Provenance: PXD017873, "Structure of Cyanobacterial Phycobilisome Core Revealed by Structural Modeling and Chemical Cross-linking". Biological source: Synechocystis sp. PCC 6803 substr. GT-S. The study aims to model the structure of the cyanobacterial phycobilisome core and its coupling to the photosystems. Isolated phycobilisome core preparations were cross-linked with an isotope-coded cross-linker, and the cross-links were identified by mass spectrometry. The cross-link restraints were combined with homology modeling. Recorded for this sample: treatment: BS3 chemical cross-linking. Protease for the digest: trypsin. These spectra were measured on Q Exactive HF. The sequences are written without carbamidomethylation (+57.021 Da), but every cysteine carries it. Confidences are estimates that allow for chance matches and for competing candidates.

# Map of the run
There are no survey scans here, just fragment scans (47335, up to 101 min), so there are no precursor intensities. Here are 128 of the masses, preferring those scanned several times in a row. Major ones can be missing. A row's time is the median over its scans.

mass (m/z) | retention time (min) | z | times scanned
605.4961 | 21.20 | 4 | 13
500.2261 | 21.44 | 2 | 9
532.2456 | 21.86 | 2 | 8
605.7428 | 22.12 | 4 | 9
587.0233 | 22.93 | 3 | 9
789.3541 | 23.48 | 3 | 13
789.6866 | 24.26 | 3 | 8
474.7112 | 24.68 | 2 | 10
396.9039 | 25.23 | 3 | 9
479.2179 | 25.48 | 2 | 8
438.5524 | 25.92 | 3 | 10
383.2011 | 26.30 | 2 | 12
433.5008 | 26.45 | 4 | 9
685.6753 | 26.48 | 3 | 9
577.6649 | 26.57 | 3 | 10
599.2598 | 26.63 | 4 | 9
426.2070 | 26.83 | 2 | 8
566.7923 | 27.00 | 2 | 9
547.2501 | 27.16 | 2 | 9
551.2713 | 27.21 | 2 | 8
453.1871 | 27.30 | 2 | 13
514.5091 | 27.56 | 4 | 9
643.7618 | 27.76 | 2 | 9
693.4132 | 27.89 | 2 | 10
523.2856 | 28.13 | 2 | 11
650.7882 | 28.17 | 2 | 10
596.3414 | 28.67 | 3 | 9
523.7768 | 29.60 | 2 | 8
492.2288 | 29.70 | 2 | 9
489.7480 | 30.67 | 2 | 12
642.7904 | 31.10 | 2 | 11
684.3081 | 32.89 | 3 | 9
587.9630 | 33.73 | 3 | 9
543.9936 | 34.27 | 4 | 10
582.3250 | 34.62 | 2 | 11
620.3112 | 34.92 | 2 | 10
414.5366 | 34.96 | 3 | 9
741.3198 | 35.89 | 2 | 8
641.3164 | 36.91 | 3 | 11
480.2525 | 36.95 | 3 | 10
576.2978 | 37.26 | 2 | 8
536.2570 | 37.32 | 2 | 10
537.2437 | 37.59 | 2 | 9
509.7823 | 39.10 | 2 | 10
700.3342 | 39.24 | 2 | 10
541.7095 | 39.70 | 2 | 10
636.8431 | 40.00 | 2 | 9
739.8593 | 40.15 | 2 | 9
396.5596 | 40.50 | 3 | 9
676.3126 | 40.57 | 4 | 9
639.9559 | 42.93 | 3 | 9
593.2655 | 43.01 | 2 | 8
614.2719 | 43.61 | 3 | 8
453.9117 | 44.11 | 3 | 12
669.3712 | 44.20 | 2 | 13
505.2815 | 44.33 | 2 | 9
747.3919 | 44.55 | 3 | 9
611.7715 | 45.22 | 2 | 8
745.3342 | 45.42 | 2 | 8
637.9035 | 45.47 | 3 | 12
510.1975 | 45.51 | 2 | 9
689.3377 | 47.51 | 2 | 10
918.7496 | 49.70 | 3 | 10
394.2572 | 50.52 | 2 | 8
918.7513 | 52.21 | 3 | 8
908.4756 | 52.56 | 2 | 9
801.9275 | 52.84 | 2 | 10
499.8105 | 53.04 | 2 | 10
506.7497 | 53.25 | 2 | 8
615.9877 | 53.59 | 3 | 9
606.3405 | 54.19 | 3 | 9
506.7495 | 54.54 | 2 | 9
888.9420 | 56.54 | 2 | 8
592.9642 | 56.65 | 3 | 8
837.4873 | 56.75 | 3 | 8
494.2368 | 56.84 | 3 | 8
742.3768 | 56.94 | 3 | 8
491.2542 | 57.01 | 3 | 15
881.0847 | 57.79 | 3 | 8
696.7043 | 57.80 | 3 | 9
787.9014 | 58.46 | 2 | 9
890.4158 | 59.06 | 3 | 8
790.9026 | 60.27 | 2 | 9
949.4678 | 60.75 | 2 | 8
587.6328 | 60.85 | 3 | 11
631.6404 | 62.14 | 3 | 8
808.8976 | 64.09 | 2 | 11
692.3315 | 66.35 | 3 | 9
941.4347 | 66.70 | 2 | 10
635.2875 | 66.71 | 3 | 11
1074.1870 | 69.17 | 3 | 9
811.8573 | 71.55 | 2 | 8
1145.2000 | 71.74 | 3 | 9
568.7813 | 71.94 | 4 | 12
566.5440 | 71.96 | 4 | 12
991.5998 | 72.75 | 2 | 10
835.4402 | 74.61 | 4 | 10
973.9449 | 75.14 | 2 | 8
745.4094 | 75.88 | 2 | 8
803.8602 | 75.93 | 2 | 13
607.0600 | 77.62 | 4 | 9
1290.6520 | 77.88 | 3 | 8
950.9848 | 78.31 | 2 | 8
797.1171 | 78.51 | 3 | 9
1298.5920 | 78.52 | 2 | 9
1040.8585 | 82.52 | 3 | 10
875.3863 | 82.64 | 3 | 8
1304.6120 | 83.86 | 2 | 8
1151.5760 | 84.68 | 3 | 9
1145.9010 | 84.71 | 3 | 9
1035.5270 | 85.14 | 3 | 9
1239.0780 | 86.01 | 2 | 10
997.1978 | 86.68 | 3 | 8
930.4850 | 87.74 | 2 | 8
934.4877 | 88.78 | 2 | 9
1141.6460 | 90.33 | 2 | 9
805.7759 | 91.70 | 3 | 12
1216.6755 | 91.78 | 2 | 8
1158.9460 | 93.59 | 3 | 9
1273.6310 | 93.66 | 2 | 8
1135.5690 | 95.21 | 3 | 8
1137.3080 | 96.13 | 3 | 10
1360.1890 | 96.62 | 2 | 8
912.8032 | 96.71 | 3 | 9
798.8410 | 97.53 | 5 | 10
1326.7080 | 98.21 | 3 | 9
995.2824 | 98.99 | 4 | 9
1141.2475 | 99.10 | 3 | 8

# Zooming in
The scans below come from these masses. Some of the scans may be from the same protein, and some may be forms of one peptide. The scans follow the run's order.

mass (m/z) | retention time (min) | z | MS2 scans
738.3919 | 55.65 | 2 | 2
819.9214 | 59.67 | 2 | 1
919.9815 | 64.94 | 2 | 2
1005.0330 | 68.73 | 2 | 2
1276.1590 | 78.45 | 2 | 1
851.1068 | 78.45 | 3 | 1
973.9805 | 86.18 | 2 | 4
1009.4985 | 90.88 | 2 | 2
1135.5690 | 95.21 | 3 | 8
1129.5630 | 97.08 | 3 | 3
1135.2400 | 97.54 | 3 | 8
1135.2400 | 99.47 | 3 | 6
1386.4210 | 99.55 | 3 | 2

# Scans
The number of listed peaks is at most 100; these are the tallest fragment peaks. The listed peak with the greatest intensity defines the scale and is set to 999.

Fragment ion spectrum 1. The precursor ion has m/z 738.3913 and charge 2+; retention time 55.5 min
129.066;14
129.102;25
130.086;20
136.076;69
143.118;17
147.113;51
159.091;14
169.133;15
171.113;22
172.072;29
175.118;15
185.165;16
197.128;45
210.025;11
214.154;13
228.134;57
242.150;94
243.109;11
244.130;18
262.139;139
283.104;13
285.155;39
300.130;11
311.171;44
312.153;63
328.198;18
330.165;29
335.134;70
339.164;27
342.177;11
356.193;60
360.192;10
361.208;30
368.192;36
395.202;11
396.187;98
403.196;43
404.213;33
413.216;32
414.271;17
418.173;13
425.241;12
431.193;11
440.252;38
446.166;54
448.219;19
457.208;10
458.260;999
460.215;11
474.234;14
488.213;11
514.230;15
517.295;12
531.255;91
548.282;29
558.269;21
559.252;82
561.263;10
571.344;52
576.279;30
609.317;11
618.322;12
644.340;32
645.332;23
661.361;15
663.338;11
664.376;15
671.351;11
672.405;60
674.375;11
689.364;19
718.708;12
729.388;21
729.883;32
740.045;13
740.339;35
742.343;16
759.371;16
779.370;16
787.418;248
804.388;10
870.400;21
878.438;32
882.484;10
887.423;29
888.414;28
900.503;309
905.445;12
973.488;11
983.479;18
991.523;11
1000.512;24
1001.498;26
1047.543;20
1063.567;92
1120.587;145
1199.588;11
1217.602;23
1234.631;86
Candidate: AGLNGYIDTIPVDK (0.99)
Source protein: ATP synthase subunit alpha (atpA, P27179)
Peak assignments: 147.113 -> y1, 262.139 -> y2, 361.208 -> y3, 458.260 -> y4, 571.344 -> y5, 787.418 -> y7, 900.503 -> y8, 1063.567 -> y9, 1120.587 -> y10, 1234.631 -> y11, 129.066 -> b2, 242.150 -> b3, 356.193 -> b4, 413.216 -> b5, 576.279 -> b6, 689.364 -> b7, 804.388 -> b8, 129.102 -> y1-H2O, 130.086 -> y1-NH3, 244.130 -> y2-H2O, 440.252 -> y4-H2O, 1217.602 -> y11-NH3, 339.164 -> b4-NH3, 395.202 -> b5-H2O, 396.187 -> b5-NH3, 558.269 -> b6-H2O, 559.252 -> b6-NH3, 671.351 -> b7-H2O, 887.423 -> b9-H2O, 888.414 -> b9-NH3, 1000.512 -> b10-H2O, 1001.498 -> b10-NH3, 214.154 -> a3, 328.198 -> a4, 548.282 -> a6, 729.388 -> precursor-H2O²⁺, 729.883 -> precursor-NH3²⁺, 143.118 -> int GL-CO, 169.133 -> int PV-CO, 171.113 -> int GL, 172.072 -> int NG, 197.128 -> int PV, 228.134 -> int LN, 285.155 -> int GLN, 312.153 -> int PVD, 330.165 -> int IDT, 335.134 -> int NGY, 342.177 -> int GLNG, 425.241 -> int IPVD, 448.219 -> int LNGY, 136.076 -> imm. Y

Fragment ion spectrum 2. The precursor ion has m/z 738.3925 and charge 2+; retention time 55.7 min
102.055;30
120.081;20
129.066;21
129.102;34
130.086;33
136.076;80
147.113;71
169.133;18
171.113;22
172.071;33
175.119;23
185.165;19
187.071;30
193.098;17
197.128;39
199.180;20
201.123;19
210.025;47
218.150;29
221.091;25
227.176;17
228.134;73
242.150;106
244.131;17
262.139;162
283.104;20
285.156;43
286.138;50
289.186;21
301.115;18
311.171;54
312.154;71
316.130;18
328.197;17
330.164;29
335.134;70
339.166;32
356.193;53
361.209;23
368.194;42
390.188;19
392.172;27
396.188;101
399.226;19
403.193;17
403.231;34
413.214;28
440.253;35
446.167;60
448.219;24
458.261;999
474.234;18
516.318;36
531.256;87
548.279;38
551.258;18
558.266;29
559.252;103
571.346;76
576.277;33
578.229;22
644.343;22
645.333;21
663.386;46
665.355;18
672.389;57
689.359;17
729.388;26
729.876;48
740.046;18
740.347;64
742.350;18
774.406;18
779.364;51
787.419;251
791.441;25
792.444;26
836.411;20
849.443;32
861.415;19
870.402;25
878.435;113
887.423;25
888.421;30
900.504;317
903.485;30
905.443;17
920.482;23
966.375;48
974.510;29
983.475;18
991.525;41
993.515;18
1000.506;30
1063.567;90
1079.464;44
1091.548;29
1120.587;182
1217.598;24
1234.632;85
Same precursor as scan 1 and at about the same time. The peaks in common include that scan's y3, y4, y5, y7, y8, y9, y10 and y11.
Candidate: AGLNGYIDTIPVDK (0.99)
Source protein: ATP synthase subunit alpha (atpA, P27179)
Peak assignments: 147.113 -> y1, 262.139 -> y2, 361.209 -> y3, 458.261 -> y4, 571.346 -> y5, 672.389 -> y6, 787.419 -> y7, 900.504 -> y8, 1063.567 -> y9, 1120.587 -> y10, 1234.632 -> y11, 129.066 -> b2, 242.150 -> b3, 356.193 -> b4, 413.214 -> b5, 576.277 -> b6, 689.359 -> b7, 905.443 -> b9, 129.102 -> y1-H2O, 130.086 -> y1-NH3, 244.131 -> y2-H2O, 440.253 -> y4-H2O, 1217.598 -> y11-NH3, 665.355 -> y12-H2O²⁺, 339.166 -> b4-NH3, 396.188 -> b5-NH3, 558.266 -> b6-H2O, 559.252 -> b6-NH3, 887.423 -> b9-H2O, 1000.506 -> b10-H2O, 328.197 -> a4, 548.279 -> a6, 729.388 -> precursor-H2O²⁺, 729.876 -> precursor-NH3²⁺, 169.133 -> int PV-CO, 171.113 -> int GL, 172.071 -> int NG, 193.098 -> int GY-CO, 197.128 -> int PV, 221.091 -> int GY, 228.134 -> int LN, 285.156 -> int GLN, 312.154 -> int PVD, 330.164 -> int IDT, 335.134 -> int NGY, 448.219 -> int LNGY, 136.076 -> imm. Y

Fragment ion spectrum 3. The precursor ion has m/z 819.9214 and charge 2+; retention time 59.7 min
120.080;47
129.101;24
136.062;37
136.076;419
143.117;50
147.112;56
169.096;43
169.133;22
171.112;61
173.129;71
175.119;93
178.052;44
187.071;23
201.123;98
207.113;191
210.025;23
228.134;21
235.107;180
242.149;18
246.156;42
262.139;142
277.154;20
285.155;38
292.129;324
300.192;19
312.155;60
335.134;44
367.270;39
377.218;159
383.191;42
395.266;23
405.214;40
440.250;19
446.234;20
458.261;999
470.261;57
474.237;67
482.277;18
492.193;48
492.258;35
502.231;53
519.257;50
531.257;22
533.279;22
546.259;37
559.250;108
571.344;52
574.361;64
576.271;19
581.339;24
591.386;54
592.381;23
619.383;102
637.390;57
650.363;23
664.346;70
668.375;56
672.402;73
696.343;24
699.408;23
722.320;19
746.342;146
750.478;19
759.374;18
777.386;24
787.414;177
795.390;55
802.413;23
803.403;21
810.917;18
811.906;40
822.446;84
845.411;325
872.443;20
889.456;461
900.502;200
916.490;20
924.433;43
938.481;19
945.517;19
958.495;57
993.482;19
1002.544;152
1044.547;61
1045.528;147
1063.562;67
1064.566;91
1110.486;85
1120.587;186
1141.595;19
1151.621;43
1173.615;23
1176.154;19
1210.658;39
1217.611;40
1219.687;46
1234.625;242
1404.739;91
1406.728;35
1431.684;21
Compared with scan 2, this peptide measures about 163.06 Da heavier. Shared peaks include that scan's y4, y5, y6, y7, y8, y9, y10 and y11. Moved by the same mass: scan 2's b2 to 292.129 (b3 here), b3 to 405.214 (b4 here), b4 to 519.257 (b5 here), b5 to 576.271 (b6 here).
Candidate: YAGLNGYIDTIPVDK (0.99)
Source protein: ATP synthase subunit alpha (atpA, P27179)
Peak assignments: 147.112 -> y1, 262.139 -> y2, 458.261 -> y4, 571.344 -> y5, 672.402 -> y6, 787.414 -> y7, 900.502 -> y8, 1063.562 -> y9, 1120.587 -> y10, 1234.625 -> y11, 1404.739 -> y13, 235.107 -> b2, 292.129 -> b3, 405.214 -> b4, 519.257 -> b5, 576.271 -> b6, 129.101 -> y1-H2O, 440.250 -> y4-H2O, 1217.611 -> y11-NH3, 502.231 -> b5-NH3, 559.250 -> b6-NH3, 722.320 -> b7-NH3, 207.113 -> a2, 377.218 -> a4, 810.917 -> precursor-H2O²⁺, 143.117 -> int GL-CO, 171.112 -> int GL, 228.134 -> int LN, 242.149 -> int AGL, 277.154 -> int YI, 285.155 -> int GLN, 312.155 -> int PVD, 335.134 -> int NGY, 136.076 -> imm. Y

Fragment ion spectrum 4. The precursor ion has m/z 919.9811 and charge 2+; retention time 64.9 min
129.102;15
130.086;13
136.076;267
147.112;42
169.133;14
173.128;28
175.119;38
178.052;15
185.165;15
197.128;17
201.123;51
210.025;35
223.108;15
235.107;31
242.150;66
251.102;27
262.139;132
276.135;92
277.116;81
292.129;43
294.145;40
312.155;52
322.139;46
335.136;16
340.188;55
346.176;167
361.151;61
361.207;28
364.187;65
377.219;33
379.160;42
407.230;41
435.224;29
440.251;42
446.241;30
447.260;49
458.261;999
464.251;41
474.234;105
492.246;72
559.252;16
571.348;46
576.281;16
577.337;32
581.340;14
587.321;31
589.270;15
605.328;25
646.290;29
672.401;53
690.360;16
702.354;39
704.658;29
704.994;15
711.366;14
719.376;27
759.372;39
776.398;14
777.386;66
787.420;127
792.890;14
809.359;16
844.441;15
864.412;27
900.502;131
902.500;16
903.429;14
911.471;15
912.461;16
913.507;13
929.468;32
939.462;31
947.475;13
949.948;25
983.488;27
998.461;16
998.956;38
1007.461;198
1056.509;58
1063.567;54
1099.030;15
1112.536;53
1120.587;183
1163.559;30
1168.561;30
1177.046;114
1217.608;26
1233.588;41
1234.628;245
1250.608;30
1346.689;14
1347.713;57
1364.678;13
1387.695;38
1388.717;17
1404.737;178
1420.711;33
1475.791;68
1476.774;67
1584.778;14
Compared with scan 3, the neutral mass is about 200.12 Da heavier. The peaks in common include scan 3's y5, y6, y7, y8, y9, y10, y11 and y13. Shifted by that mass: scan 3's b2 to 435.224 (b4 here), b3 to 492.246 (b5 here), b4 to 605.328 (b6 here), b5 to 719.376 (b7 here), b6 to 776.398 (b8 here).
Candidate: ISYAGLNGYIDTIPVDK (0.99)
Source protein: ATP synthase subunit alpha (atpA, P27179)
Peak assignments: 147.112 -> y1, 262.139 -> y2, 361.207 -> y3, 458.261 -> y4, 571.348 -> y5, 672.401 -> y6, 787.420 -> y7, 900.502 -> y8, 1063.567 -> y9, 1120.587 -> y10, 1234.628 -> y11, 1347.713 -> y12, 1404.737 -> y13, 1475.791 -> y14, 201.123 -> b2, 364.187 -> b3, 435.224 -> b4, 492.246 -> b5, 605.328 -> b6, 719.376 -> b7, 776.398 -> b8, 939.462 -> b9, 129.102 -> y1-H2O, 130.086 -> y1-NH3, 440.251 -> y4-H2O, 1217.608 -> y11-NH3, 1387.695 -> y13-NH3, 346.176 -> b3-H2O, 474.234 -> b5-H2O, 587.321 -> b6-H2O, 702.354 -> b7-NH3, 759.372 -> b8-NH3, 1250.608 -> b12-H2O, 1364.678 -> b13-NH3, 173.128 -> a2, 407.230 -> a4, 464.251 -> a5, 577.337 -> a6, 911.471 -> precursor-NH3²⁺, 169.133 -> int PV-CO, 197.128 -> int PV, 223.108 -> int SY-CO, 235.107 -> int YA, 242.150 -> int AGL, 251.102 -> int SY, 292.129 -> int YAG, 312.155 -> int PVD, 322.139 -> int SYA, 335.136 -> int NGY, 379.160 -> int SYAG, 136.076 -> imm. Y

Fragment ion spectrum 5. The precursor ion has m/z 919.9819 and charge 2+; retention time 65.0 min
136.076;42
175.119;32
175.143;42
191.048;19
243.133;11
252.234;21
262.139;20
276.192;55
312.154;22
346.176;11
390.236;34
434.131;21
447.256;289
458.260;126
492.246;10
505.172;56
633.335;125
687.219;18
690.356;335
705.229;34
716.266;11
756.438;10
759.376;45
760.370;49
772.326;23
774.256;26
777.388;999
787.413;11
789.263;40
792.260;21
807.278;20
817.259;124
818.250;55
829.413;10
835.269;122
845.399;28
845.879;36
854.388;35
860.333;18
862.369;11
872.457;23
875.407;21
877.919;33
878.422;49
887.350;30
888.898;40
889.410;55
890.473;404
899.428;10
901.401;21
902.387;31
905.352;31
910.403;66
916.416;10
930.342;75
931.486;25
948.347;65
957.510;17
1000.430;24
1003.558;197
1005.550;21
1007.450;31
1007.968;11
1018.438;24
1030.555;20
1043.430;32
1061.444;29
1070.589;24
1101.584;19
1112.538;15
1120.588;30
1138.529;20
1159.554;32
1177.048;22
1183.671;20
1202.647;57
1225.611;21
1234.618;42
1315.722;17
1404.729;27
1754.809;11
Same precursor as scan 4 and at about the same time. Shared peaks include scan 4's b5, y2, y4, y7, y10, y11 and y13.
Candidate: ISYAGLNGYIDTIPVDK (0.80) or anything else (0.20)
Source protein: ATP synthase subunit alpha (atpA, P27179), if the peptide is right
Peak assignments: 262.139 -> y2, 458.260 -> y4, 787.413 -> y7, 1120.588 -> y10, 1234.618 -> y11, 1404.729 -> y13, 492.246 -> b5, 346.176 -> b3-H2O, 759.376 -> b8-NH3, 136.076 -> imm. Y

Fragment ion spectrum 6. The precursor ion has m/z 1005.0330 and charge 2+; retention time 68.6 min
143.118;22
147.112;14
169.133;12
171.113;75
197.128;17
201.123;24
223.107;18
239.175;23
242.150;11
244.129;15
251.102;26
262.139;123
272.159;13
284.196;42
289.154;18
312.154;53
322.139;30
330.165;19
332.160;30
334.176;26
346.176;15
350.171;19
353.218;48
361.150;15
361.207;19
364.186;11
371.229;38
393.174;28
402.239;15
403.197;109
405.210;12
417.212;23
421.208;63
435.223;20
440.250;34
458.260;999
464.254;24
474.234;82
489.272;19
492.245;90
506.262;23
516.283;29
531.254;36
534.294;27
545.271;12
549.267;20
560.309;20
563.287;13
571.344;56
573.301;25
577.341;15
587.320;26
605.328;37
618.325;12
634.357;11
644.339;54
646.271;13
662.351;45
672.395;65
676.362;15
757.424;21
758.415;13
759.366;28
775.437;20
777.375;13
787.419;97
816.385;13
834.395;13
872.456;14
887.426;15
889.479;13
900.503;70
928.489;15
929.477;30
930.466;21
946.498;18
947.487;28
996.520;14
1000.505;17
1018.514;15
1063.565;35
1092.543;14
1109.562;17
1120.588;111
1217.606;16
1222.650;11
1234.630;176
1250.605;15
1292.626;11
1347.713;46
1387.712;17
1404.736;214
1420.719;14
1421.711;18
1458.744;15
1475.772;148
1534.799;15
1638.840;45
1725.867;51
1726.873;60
Against scan 4, this peptide measures about 170.10 Da heavier. The peaks in common include that scan's y7, y8, y9, y10, y11, y12, y13 and y14. Shifted by that mass: that scan's b2 to 371.229 (b4 here), b3 to 534.294 (b5 here), b4 to 605.328 (b6 here), b5 to 662.351 (b7 here), b6 to 775.437 (b8 here).
Candidate: VAISYAGLNGYIDTIPVDK (0.99)
Source protein: ATP synthase subunit alpha (atpA, P27179)
Peak assignments: 147.112 -> y1, 262.139 -> y2, 361.207 -> y3, 458.260 -> y4, 571.344 -> y5, 672.395 -> y6, 787.419 -> y7, 900.503 -> y8, 1063.565 -> y9, 1120.588 -> y10, 1234.630 -> y11, 1347.713 -> y12, 1404.736 -> y13, 1475.772 -> y14, 1638.840 -> y15, 1725.867 -> y16, 171.113 -> b2, 284.196 -> b3, 371.229 -> b4, 534.294 -> b5, 605.328 -> b6, 662.351 -> b7, 775.437 -> b8, 889.479 -> b9, 946.498 -> b10, 1109.562 -> b11, 1222.650 -> b12, 244.129 -> y2-H2O, 440.250 -> y4-H2O, 1217.606 -> y11-NH3, 1387.712 -> y13-NH3, 1458.744 -> y14-NH3, 353.218 -> b4-H2O, 516.283 -> b5-H2O, 587.320 -> b6-H2O, 644.339 -> b7-H2O, 757.424 -> b8-H2O, 872.456 -> b9-NH3, 928.489 -> b10-H2O, 929.477 -> b10-NH3, 1092.543 -> b11-NH3, 1420.719 -> b14-H2O, 143.118 -> a2, 634.357 -> a7, 996.520 -> precursor-NH3²⁺, 169.133 -> int PV-CO, 197.128 -> int PV, 201.123 -> int IS, 223.107 -> int SY-CO, 242.150 -> int AGL, 251.102 -> int SY, 272.159 -> int AIS, 312.154 -> int PVD, 322.139 -> int SYA, 330.165 -> int IDT, 334.176 -> int GYI, 346.176 -> int ISY-H2O, 364.186 -> int ISY, 405.210 -> int YAGL, 435.223 -> int AISY, 1421.711 -> b14-H2O M+1, 1726.873 -> y16 M+1

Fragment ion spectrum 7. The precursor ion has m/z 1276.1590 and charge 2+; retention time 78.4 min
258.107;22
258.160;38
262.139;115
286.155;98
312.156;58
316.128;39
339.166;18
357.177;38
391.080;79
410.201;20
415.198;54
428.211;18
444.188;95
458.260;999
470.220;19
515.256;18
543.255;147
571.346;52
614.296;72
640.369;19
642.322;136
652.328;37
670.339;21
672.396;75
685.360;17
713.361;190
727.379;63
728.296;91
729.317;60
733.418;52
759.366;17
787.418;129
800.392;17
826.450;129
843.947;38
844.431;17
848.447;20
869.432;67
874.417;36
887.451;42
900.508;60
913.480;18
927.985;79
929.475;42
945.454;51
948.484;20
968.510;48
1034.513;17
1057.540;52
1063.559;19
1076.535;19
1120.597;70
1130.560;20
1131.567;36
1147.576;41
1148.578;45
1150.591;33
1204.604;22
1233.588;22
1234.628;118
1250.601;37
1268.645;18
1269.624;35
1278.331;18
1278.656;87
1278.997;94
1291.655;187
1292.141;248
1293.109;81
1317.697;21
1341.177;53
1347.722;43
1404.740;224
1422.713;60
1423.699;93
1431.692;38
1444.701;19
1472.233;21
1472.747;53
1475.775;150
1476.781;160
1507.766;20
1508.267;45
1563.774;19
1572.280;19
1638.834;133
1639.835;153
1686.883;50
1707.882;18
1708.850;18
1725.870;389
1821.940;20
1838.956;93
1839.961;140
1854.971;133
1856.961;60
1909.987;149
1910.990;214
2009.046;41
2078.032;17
Relative to scan 6, this peptide measures about 542.25 Da heavier. Shared peaks include that scan's y9, y10, y11, y12, y13, y14, y15 and y16. Moved by the same mass: that scan's b2 to 713.361 (b6 here), b3 to 826.450 (b7 here), b4 to 913.480 (b8 here), b5 to 1076.535 (b9 here), b6 to 1147.576 (b10 here).
Candidate: VWEQVAISYAGLNGYIDTIPVDK (0.99)
Source protein: ATP synthase subunit alpha (atpA, P27179)
Peak assignments: 262.139 -> y2, 458.260 -> y4, 571.346 -> y5, 672.396 -> y6, 787.418 -> y7, 900.508 -> y8, 1063.559 -> y9, 1120.597 -> y10, 1234.628 -> y11, 1347.722 -> y12, 1404.740 -> y13, 1475.775 -> y14, 1638.834 -> y15, 1725.870 -> y16, 1838.956 -> y17, 1909.987 -> y18, 2009.046 -> y19, 286.155 -> b2, 415.198 -> b3, 543.255 -> b4, 642.322 -> b5, 713.361 -> b6, 826.450 -> b7, 913.480 -> b8, 1076.535 -> b9, 1147.576 -> b10, 1204.604 -> b11, 1317.697 -> b12, 1707.882 -> y16-H2O, 1708.850 -> y16-NH3, 1821.940 -> y17-NH3, 1130.560 -> b10-NH3, 258.160 -> a2, 258.107 -> int EQ, 312.156 -> int PVD, 316.128 -> int WE, 339.166 -> int EQV-H2O, 357.177 -> int EQV, 428.211 -> int EQVA, 444.188 -> int WEQ, 1148.578 -> b10 M+1, 1476.781 -> y14 M+1, 1639.835 -> y15 M+1, 1839.961 -> y17 M+1, 1910.990 -> y18 M+1

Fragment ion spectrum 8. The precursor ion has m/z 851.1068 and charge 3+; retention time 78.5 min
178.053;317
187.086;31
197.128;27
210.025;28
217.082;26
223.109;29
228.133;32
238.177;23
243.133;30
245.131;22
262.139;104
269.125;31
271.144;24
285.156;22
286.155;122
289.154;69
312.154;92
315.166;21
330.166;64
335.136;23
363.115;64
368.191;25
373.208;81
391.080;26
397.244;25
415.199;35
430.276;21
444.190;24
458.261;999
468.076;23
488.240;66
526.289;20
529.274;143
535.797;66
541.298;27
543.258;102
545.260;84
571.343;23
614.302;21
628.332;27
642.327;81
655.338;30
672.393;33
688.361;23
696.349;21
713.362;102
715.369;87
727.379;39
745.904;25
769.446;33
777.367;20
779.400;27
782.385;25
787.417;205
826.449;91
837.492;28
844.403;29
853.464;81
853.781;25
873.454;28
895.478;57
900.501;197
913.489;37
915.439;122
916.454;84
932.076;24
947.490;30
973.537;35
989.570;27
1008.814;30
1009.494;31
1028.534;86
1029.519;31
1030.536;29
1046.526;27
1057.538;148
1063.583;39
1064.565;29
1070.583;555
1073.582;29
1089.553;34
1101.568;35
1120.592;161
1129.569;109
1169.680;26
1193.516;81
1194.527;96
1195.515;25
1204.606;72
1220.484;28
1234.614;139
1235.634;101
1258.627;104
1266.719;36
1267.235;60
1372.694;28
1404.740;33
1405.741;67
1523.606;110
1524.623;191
The same neutral mass as scan 7, at another charge and at about the same time. Recurring here: scan 7's y5, y6, y7, y8, y9, y10, y11 and y13.
Candidate: VWEQVAISYAGLNGYIDTIPVDK (0.99)
Source protein: ATP synthase subunit alpha (atpA, P27179)
Peak assignments: 262.139 -> y2, 458.261 -> y4, 571.343 -> y5, 672.393 -> y6, 787.417 -> y7, 900.501 -> y8, 1063.583 -> y9, 1120.592 -> y10, 1234.614 -> y11, 1404.740 -> y13, 286.155 -> b2, 415.199 -> b3, 543.258 -> b4, 642.327 -> b5, 713.362 -> b6, 826.449 -> b7, 913.489 -> b8, 1204.606 -> b11, 1046.526 -> y9-NH3, 895.478 -> b8-H2O, 1129.569 -> b10-H2O, 285.156 -> int GLN, 312.154 -> int PVD, 330.166 -> int IDT, 335.136 -> int NGY, 444.190 -> int WEQ

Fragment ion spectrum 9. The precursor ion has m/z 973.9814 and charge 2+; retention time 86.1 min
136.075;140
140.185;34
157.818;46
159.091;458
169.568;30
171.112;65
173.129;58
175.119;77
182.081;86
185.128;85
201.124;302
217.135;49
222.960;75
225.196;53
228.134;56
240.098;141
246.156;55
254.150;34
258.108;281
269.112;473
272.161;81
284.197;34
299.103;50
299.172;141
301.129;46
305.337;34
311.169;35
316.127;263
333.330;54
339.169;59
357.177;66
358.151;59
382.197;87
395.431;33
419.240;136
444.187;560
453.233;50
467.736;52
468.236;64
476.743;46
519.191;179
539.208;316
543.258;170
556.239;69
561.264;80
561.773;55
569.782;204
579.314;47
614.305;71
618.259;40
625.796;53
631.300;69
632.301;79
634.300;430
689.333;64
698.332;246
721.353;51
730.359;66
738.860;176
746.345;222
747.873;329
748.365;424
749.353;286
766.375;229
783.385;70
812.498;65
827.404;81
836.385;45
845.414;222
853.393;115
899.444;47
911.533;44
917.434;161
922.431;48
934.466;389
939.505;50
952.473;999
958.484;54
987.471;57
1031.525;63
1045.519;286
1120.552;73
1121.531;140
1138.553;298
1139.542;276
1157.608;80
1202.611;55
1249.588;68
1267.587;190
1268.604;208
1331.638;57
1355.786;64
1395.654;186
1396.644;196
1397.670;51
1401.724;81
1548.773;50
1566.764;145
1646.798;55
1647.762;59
Candidate: QPENSPLSVWEQVAISY (0.95)
Source protein: ATP synthase subunit alpha (atpA, P27179)
Peak assignments: 182.081 -> y1, 269.112 -> y2, 382.197 -> y3, 453.233 -> y4, 556.239 -> b5, 766.375 -> b7, 853.393 -> b8, 952.473 -> b9, 1138.553 -> b10, 1267.587 -> b11, 1395.654 -> b12, 539.208 -> b5-NH3, 748.365 -> b7-H2O, 749.353 -> b7-NH3, 836.385 -> b8-NH3, 934.466 -> b9-H2O, 1120.552 -> b10-H2O, 1121.531 -> b10-NH3, 1249.588 -> b11-H2O, 254.150 -> int AIS-H2O, 272.161 -> int AIS, 284.197 -> int VAI, 299.172 -> int QVA, 339.169 -> int EQV-H2O, 357.177 -> int EQV, 444.187 -> int WEQ, 543.258 -> int VWEQ, 136.075 -> imm. Y, 159.091 -> imm. W

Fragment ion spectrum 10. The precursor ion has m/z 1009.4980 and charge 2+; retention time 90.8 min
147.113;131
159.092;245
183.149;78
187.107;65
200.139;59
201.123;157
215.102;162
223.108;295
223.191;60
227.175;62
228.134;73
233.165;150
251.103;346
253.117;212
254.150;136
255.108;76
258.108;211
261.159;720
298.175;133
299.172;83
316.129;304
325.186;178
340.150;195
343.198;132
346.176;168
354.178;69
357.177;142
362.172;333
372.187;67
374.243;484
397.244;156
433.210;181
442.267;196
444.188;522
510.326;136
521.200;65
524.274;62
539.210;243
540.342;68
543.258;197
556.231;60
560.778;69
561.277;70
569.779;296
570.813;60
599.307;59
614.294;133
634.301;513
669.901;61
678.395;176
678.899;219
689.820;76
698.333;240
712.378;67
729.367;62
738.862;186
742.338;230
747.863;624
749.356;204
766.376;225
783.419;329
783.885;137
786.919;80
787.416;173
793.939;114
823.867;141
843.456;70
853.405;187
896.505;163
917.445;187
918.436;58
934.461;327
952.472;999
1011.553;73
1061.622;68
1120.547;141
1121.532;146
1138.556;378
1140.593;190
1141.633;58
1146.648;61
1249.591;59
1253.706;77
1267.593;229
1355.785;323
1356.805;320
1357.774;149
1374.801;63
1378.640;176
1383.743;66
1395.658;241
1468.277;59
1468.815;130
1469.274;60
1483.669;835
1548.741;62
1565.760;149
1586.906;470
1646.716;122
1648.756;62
Relative to scan 9, the neutral mass is about 71.03 Da heavier. The peaks in common include scan 9's b5, b7, b8, b9, b10, b11 and b12. Shifted by that mass: scan 9's y1 to 253.117 (y2 here), y2 to 340.150 (y3 here), y4 to 524.274 (y5 here).
Candidate: QPENSPLSVWEQVAISYA (0.99)
Source protein: ATP synthase subunit alpha (atpA, P27179)
Peak assignments: 253.117 -> y2, 340.150 -> y3, 524.274 -> y5, 556.231 -> b5, 766.376 -> b7, 853.405 -> b8, 952.472 -> b9, 1138.556 -> b10, 1267.593 -> b11, 1395.658 -> b12, 1565.760 -> b14, 539.210 -> b5-NH3, 749.356 -> b7-NH3, 934.461 -> b9-H2O, 1120.547 -> b10-H2O, 1121.532 -> b10-NH3, 1249.591 -> b11-H2O, 1378.640 -> b12-NH3, 1548.741 -> b14-NH3, 298.175 -> int SPL, 299.172 -> int QVA, 357.177 -> int EQV, 397.244 -> int PLSV, 444.188 -> int WEQ, 543.258 -> int VWEQ, 159.092 -> imm. W

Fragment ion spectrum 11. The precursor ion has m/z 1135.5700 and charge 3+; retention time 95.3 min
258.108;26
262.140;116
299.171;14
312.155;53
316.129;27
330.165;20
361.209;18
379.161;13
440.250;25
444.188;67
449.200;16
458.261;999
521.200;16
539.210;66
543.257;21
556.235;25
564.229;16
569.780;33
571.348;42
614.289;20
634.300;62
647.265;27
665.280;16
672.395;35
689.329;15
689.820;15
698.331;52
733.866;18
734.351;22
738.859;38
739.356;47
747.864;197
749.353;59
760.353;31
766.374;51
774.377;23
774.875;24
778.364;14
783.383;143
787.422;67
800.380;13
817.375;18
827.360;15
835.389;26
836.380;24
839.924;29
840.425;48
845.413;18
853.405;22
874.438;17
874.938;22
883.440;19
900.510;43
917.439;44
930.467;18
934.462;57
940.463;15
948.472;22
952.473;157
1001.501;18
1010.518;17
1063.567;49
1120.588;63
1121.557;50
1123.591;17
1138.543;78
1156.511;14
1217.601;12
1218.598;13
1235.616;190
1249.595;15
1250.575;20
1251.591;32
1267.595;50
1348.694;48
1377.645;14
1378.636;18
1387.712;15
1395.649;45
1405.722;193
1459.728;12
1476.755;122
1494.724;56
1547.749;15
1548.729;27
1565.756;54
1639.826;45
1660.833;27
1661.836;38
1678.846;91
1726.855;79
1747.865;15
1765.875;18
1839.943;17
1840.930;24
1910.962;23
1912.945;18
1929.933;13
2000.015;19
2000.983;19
Compared with scan 7, this peptide measures about 853.38 Da heavier. The peaks in common include scan 7's y2, y4, y5, y6, y7, y8, y9 and y10.
Candidate: QPENSPLSVWEQVAISYAGLN[+0.9840]GYIDTIPVDK (0.95)
Source protein: ATP synthase subunit alpha (atpA, P27179)
Peak assignments: 262.140 -> y2, 361.209 -> y3, 458.261 -> y4, 571.348 -> y5, 672.395 -> y6, 787.422 -> y7, 900.510 -> y8, 1063.567 -> y9, 1120.588 -> y10, 1235.616 -> y11, 1348.694 -> y12, 1405.722 -> y13, 1476.755 -> y14, 1639.826 -> y15, 1726.855 -> y16, 1839.943 -> y17, 1910.962 -> y18, 556.235 -> b5, 766.374 -> b7, 853.405 -> b8, 952.473 -> b9, 1138.543 -> b10, 1267.595 -> b11, 1395.649 -> b12, 1494.724 -> b13, 1565.756 -> b14, 1678.846 -> b15, 1765.875 -> b16, 440.250 -> y4-H2O, 1217.601 -> y11-H2O, 1218.598 -> y11-NH3, 1387.712 -> y13-H2O, 1459.728 -> y14-NH3, 539.210 -> b5-NH3, 749.353 -> b7-NH3, 835.389 -> b8-H2O, 836.380 -> b8-NH3, 934.462 -> b9-H2O, 1249.595 -> b11-H2O, 1250.575 -> b11-NH3, 1377.645 -> b12-H2O, 1378.636 -> b12-NH3, 1547.749 -> b14-H2O, 1548.729 -> b14-NH3, 1660.833 -> b15-H2O, 1661.836 -> b15-NH3, 1747.865 -> b16-H2O, 258.108 -> int EQ, 299.171 -> int QVA, 312.155 -> int PVD, 316.129 -> int WE, 330.165 -> int IDT, 379.161 -> int SYAG, 444.188 -> int WEQ, 449.200 -> int LN[+0.9840]GY, 543.257 -> int VWEQ

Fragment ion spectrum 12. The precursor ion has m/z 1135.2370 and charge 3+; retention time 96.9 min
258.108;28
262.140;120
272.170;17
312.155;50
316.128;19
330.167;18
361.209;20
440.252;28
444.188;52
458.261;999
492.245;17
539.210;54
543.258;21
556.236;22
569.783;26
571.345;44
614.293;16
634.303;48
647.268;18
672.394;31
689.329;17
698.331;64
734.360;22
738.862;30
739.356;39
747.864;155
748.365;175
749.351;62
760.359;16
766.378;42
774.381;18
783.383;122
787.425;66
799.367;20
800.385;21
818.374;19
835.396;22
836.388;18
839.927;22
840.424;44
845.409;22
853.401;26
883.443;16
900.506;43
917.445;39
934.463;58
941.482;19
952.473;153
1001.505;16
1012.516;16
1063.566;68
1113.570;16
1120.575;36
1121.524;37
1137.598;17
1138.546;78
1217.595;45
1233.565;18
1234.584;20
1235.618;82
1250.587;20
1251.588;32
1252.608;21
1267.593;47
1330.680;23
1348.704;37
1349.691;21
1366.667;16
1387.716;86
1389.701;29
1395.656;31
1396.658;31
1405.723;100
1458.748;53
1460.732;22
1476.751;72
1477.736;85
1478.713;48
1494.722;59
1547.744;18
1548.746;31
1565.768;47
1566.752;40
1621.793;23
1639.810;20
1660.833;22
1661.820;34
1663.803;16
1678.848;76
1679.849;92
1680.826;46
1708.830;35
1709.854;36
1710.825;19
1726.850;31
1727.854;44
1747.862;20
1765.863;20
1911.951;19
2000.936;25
Relative to scan 11, the neutral mass is about 1.00 Da lighter. Recurring here: that scan's y3, y4, y5, y6, y7, y8, y9 and y10.
Candidate: QPENSPLSVWEQVAISYAGLNGYIDTIPVDK (0.98)
Source protein: ATP synthase subunit alpha (atpA, P27179)
Peak assignments: 262.140 -> y2, 361.209 -> y3, 458.261 -> y4, 571.345 -> y5, 672.394 -> y6, 787.425 -> y7, 900.506 -> y8, 1063.566 -> y9, 1120.575 -> y10, 556.236 -> b5, 766.378 -> b7, 853.401 -> b8, 952.473 -> b9, 1138.546 -> b10, 1267.593 -> b11, 1395.656 -> b12, 1494.722 -> b13, 1565.768 -> b14, 1678.848 -> b15, 1765.863 -> b16, 440.252 -> y4-H2O, 1217.595 -> y11-NH3, 1330.680 -> y12-NH3, 1387.716 -> y13-NH3, 1458.748 -> y14-NH3, 1621.793 -> y15-NH3, 1708.830 -> y16-NH3, 539.210 -> b5-NH3, 748.365 -> b7-H2O, 749.351 -> b7-NH3, 835.396 -> b8-H2O, 836.388 -> b8-NH3, 934.463 -> b9-H2O, 1121.524 -> b10-NH3, 1547.744 -> b14-H2O, 1548.746 -> b14-NH3, 1660.833 -> b15-H2O, 1661.820 -> b15-NH3, 1747.862 -> b16-H2O, 258.108 -> int EQ, 312.155 -> int PVD, 316.128 -> int WE, 330.167 -> int IDT, 444.188 -> int WEQ, 543.258 -> int VWEQ, 1396.658 -> b12 M+1, 1679.849 -> b15 M+1

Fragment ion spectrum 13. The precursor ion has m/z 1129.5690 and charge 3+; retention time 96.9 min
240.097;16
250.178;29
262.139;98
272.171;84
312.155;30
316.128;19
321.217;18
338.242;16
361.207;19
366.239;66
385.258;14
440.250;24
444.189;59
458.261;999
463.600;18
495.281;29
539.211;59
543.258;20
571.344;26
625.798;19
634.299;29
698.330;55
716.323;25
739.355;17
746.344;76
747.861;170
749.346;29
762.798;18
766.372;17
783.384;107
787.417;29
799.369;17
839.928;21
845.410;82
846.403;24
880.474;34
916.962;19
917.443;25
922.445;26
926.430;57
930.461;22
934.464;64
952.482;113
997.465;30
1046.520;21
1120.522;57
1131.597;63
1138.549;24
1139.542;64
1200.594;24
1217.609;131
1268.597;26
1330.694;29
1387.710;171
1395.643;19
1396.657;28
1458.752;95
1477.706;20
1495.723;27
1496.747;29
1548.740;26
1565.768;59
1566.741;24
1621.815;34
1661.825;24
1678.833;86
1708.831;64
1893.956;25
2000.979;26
Against scan 12, the neutral mass is about 17.00 Da lighter. Shared peaks include that scan's b12, b14, b15, y2, y3, y4, y5 and y7.
Candidate: QPENSPLSVWEQVAISYAGLN[-17.0265]GYIDTIPVDK (0.70) or anything else (0.30)
Source protein: ATP synthase subunit alpha (atpA, P27179), if the peptide is right
Peak assignments: 262.139 -> y2, 361.207 -> y3, 458.261 -> y4, 571.344 -> y5, 787.417 -> y7, 1217.609 -> y11, 1330.694 -> y12, 1387.710 -> y13, 1458.752 -> y14, 1621.815 -> y15, 1708.831 -> y16, 766.372 -> b7, 952.482 -> b9, 1138.549 -> b10, 1395.643 -> b12, 1565.768 -> b14, 1678.833 -> b15, 440.250 -> y4-H2O, 1046.520 -> y9-NH3, 1200.594 -> y11-NH3, 846.403 -> y16-NH3²⁺, 539.211 -> b5-NH3, 749.346 -> b7-NH3, 934.464 -> b9-H2O, 1120.522 -> b10-H2O, 1477.706 -> b13-NH3, 1548.740 -> b14-NH3, 1661.825 -> b15-NH3, 312.155 -> int PVD, 316.128 -> int WE, 444.189 -> int WEQ, 543.258 -> int VWEQ, 1396.657 -> b12 M+1

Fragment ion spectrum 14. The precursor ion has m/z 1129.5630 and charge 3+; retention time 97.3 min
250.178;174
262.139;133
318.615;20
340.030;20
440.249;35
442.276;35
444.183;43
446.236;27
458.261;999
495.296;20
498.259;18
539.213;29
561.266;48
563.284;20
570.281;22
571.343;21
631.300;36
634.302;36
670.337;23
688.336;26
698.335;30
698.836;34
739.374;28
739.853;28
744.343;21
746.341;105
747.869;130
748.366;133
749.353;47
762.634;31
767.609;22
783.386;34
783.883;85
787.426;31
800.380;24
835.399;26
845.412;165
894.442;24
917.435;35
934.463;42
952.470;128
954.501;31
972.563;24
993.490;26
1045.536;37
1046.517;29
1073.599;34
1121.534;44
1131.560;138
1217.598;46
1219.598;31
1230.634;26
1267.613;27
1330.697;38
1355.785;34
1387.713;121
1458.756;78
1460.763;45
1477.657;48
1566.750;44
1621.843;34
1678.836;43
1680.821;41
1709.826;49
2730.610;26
Candidate: QPENSPLSVWEQVAISYAGLN[-17.0265]GYIDTIPVDK (0.35) or anything else (0.65)
Source protein: ATP synthase subunit alpha (atpA, P27179), if the peptide is right
Peak assignments: 262.139 -> y2, 458.261 -> y4, 571.343 -> y5, 787.426 -> y7, 1217.598 -> y11, 1330.697 -> y12, 1387.713 -> y13, 1458.756 -> y14, 1621.843 -> y15, 952.470 -> b9, 1267.613 -> b11, 1678.836 -> b15, 440.249 -> y4-H2O, 1045.536 -> y9-H2O, 539.213 -> b5-NH3, 748.366 -> b7-H2O, 749.353 -> b7-NH3, 835.399 -> b8-H2O, 934.463 -> b9-H2O, 1121.534 -> b10-NH3

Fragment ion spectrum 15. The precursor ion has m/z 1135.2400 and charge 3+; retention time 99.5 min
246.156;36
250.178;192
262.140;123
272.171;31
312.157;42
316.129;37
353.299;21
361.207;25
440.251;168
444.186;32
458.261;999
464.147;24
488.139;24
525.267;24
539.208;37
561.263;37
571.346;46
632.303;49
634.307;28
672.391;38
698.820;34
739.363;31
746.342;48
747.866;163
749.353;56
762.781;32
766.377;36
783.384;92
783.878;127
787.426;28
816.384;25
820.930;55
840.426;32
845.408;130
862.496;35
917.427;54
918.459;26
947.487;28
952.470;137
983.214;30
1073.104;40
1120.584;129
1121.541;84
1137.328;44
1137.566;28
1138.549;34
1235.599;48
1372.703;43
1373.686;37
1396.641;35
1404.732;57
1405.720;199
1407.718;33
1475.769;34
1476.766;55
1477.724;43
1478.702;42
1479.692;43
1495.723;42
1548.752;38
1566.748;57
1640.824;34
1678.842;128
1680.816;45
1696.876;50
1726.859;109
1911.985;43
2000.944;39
Same precursor as scan 12, but 3 min later. Recurring here: scan 12's b10, b15, y2, y3, y4, y5, y6 and y10.
Candidate: QPENSPLSVWEQVAISYAGLNGYIDTIPVDK (0.90)
Source protein: ATP synthase subunit alpha (atpA, P27179)
Peak assignments: 262.140 -> y2, 361.207 -> y3, 458.261 -> y4, 571.346 -> y5, 672.391 -> y6, 1120.584 -> y10, 1404.732 -> y13, 1475.769 -> y14, 766.377 -> b7, 952.470 -> b9, 1138.549 -> b10, 1678.842 -> b15, 440.251 -> y4-H2O, 539.208 -> b5-NH3, 312.157 -> int PVD, 316.129 -> int WE, 444.186 -> int WEQ, 1476.766 -> y14 M+1

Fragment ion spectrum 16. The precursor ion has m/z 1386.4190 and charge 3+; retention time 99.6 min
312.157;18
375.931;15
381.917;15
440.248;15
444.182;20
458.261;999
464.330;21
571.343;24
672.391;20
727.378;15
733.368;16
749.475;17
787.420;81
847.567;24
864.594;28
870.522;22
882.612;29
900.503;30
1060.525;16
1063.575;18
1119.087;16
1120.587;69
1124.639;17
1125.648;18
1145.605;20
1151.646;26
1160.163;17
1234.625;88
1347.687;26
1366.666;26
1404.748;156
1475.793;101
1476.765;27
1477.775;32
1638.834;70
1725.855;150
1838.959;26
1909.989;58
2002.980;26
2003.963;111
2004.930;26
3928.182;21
Candidate: LRQLLKQPENSPLSVWEQVAISYAGLNGYIDTIPVDK isolated at M+2 (0.80) or anything else (0.20)
Source protein: ATP synthase subunit alpha (atpA, P27179), if the peptide is right
Peak assignments: 458.261 -> y4, 571.343 -> y5, 672.391 -> y6, 787.420 -> y7, 900.503 -> y8, 1063.575 -> y9, 1120.587 -> y10, 1234.625 -> y11, 1404.748 -> y13, 1638.834 -> y15, 1725.855 -> y16, 1838.959 -> y17, 1909.989 -> y18, 440.248 -> y4-H2O, 312.157 -> int PVD

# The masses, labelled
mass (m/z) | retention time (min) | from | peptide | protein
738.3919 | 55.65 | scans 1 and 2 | AGLNGYIDTIPVDK | atpA
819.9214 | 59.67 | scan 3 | YAGLNGYIDTIPVDK | atpA
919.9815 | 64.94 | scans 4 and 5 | ISYAGLNGYIDTIPVDK | atpA
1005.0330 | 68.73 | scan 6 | VAISYAGLNGYIDTIPVDK | atpA
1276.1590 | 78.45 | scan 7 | VWEQVAISYAGLNGYIDTIPVDK | atpA
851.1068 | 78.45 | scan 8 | VWEQVAISYAGLNGYIDTIPVDK | atpA
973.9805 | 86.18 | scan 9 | QPENSPLSVWEQVAISY | atpA
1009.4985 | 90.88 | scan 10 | QPENSPLSVWEQVAISYA | atpA
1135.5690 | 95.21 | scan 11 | QPENSPLSVWEQVAISYAGLN[+0.9840]GYIDTIPVDK | atpA
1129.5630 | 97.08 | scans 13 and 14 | QPENSPLSVWEQVAISYAGLN[-17.0265]GYIDTIPVDK (uncertain) | atpA, if the peptide is right
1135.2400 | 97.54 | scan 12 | QPENSPLSVWEQVAISYAGLNGYIDTIPVDK | atpA
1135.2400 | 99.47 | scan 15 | QPENSPLSVWEQVAISYAGLNGYIDTIPVDK | atpA
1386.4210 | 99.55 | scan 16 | LRQLLKQPENSPLSVWEQVAISYAGLNGYIDTIPVDK isolated at M+2 (uncertain) | atpA, if the peptide is right

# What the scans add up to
- Scans 1, 2, 3, 4, 6, 7, 8, 9, 10, 11, 12 and 15: 8 peptides of ATP synthase subunit alpha (atpA, P27179). These scans cover residues 423-453 of its 503 residues. Scans 5, 13, 14 and 16 may belong here too.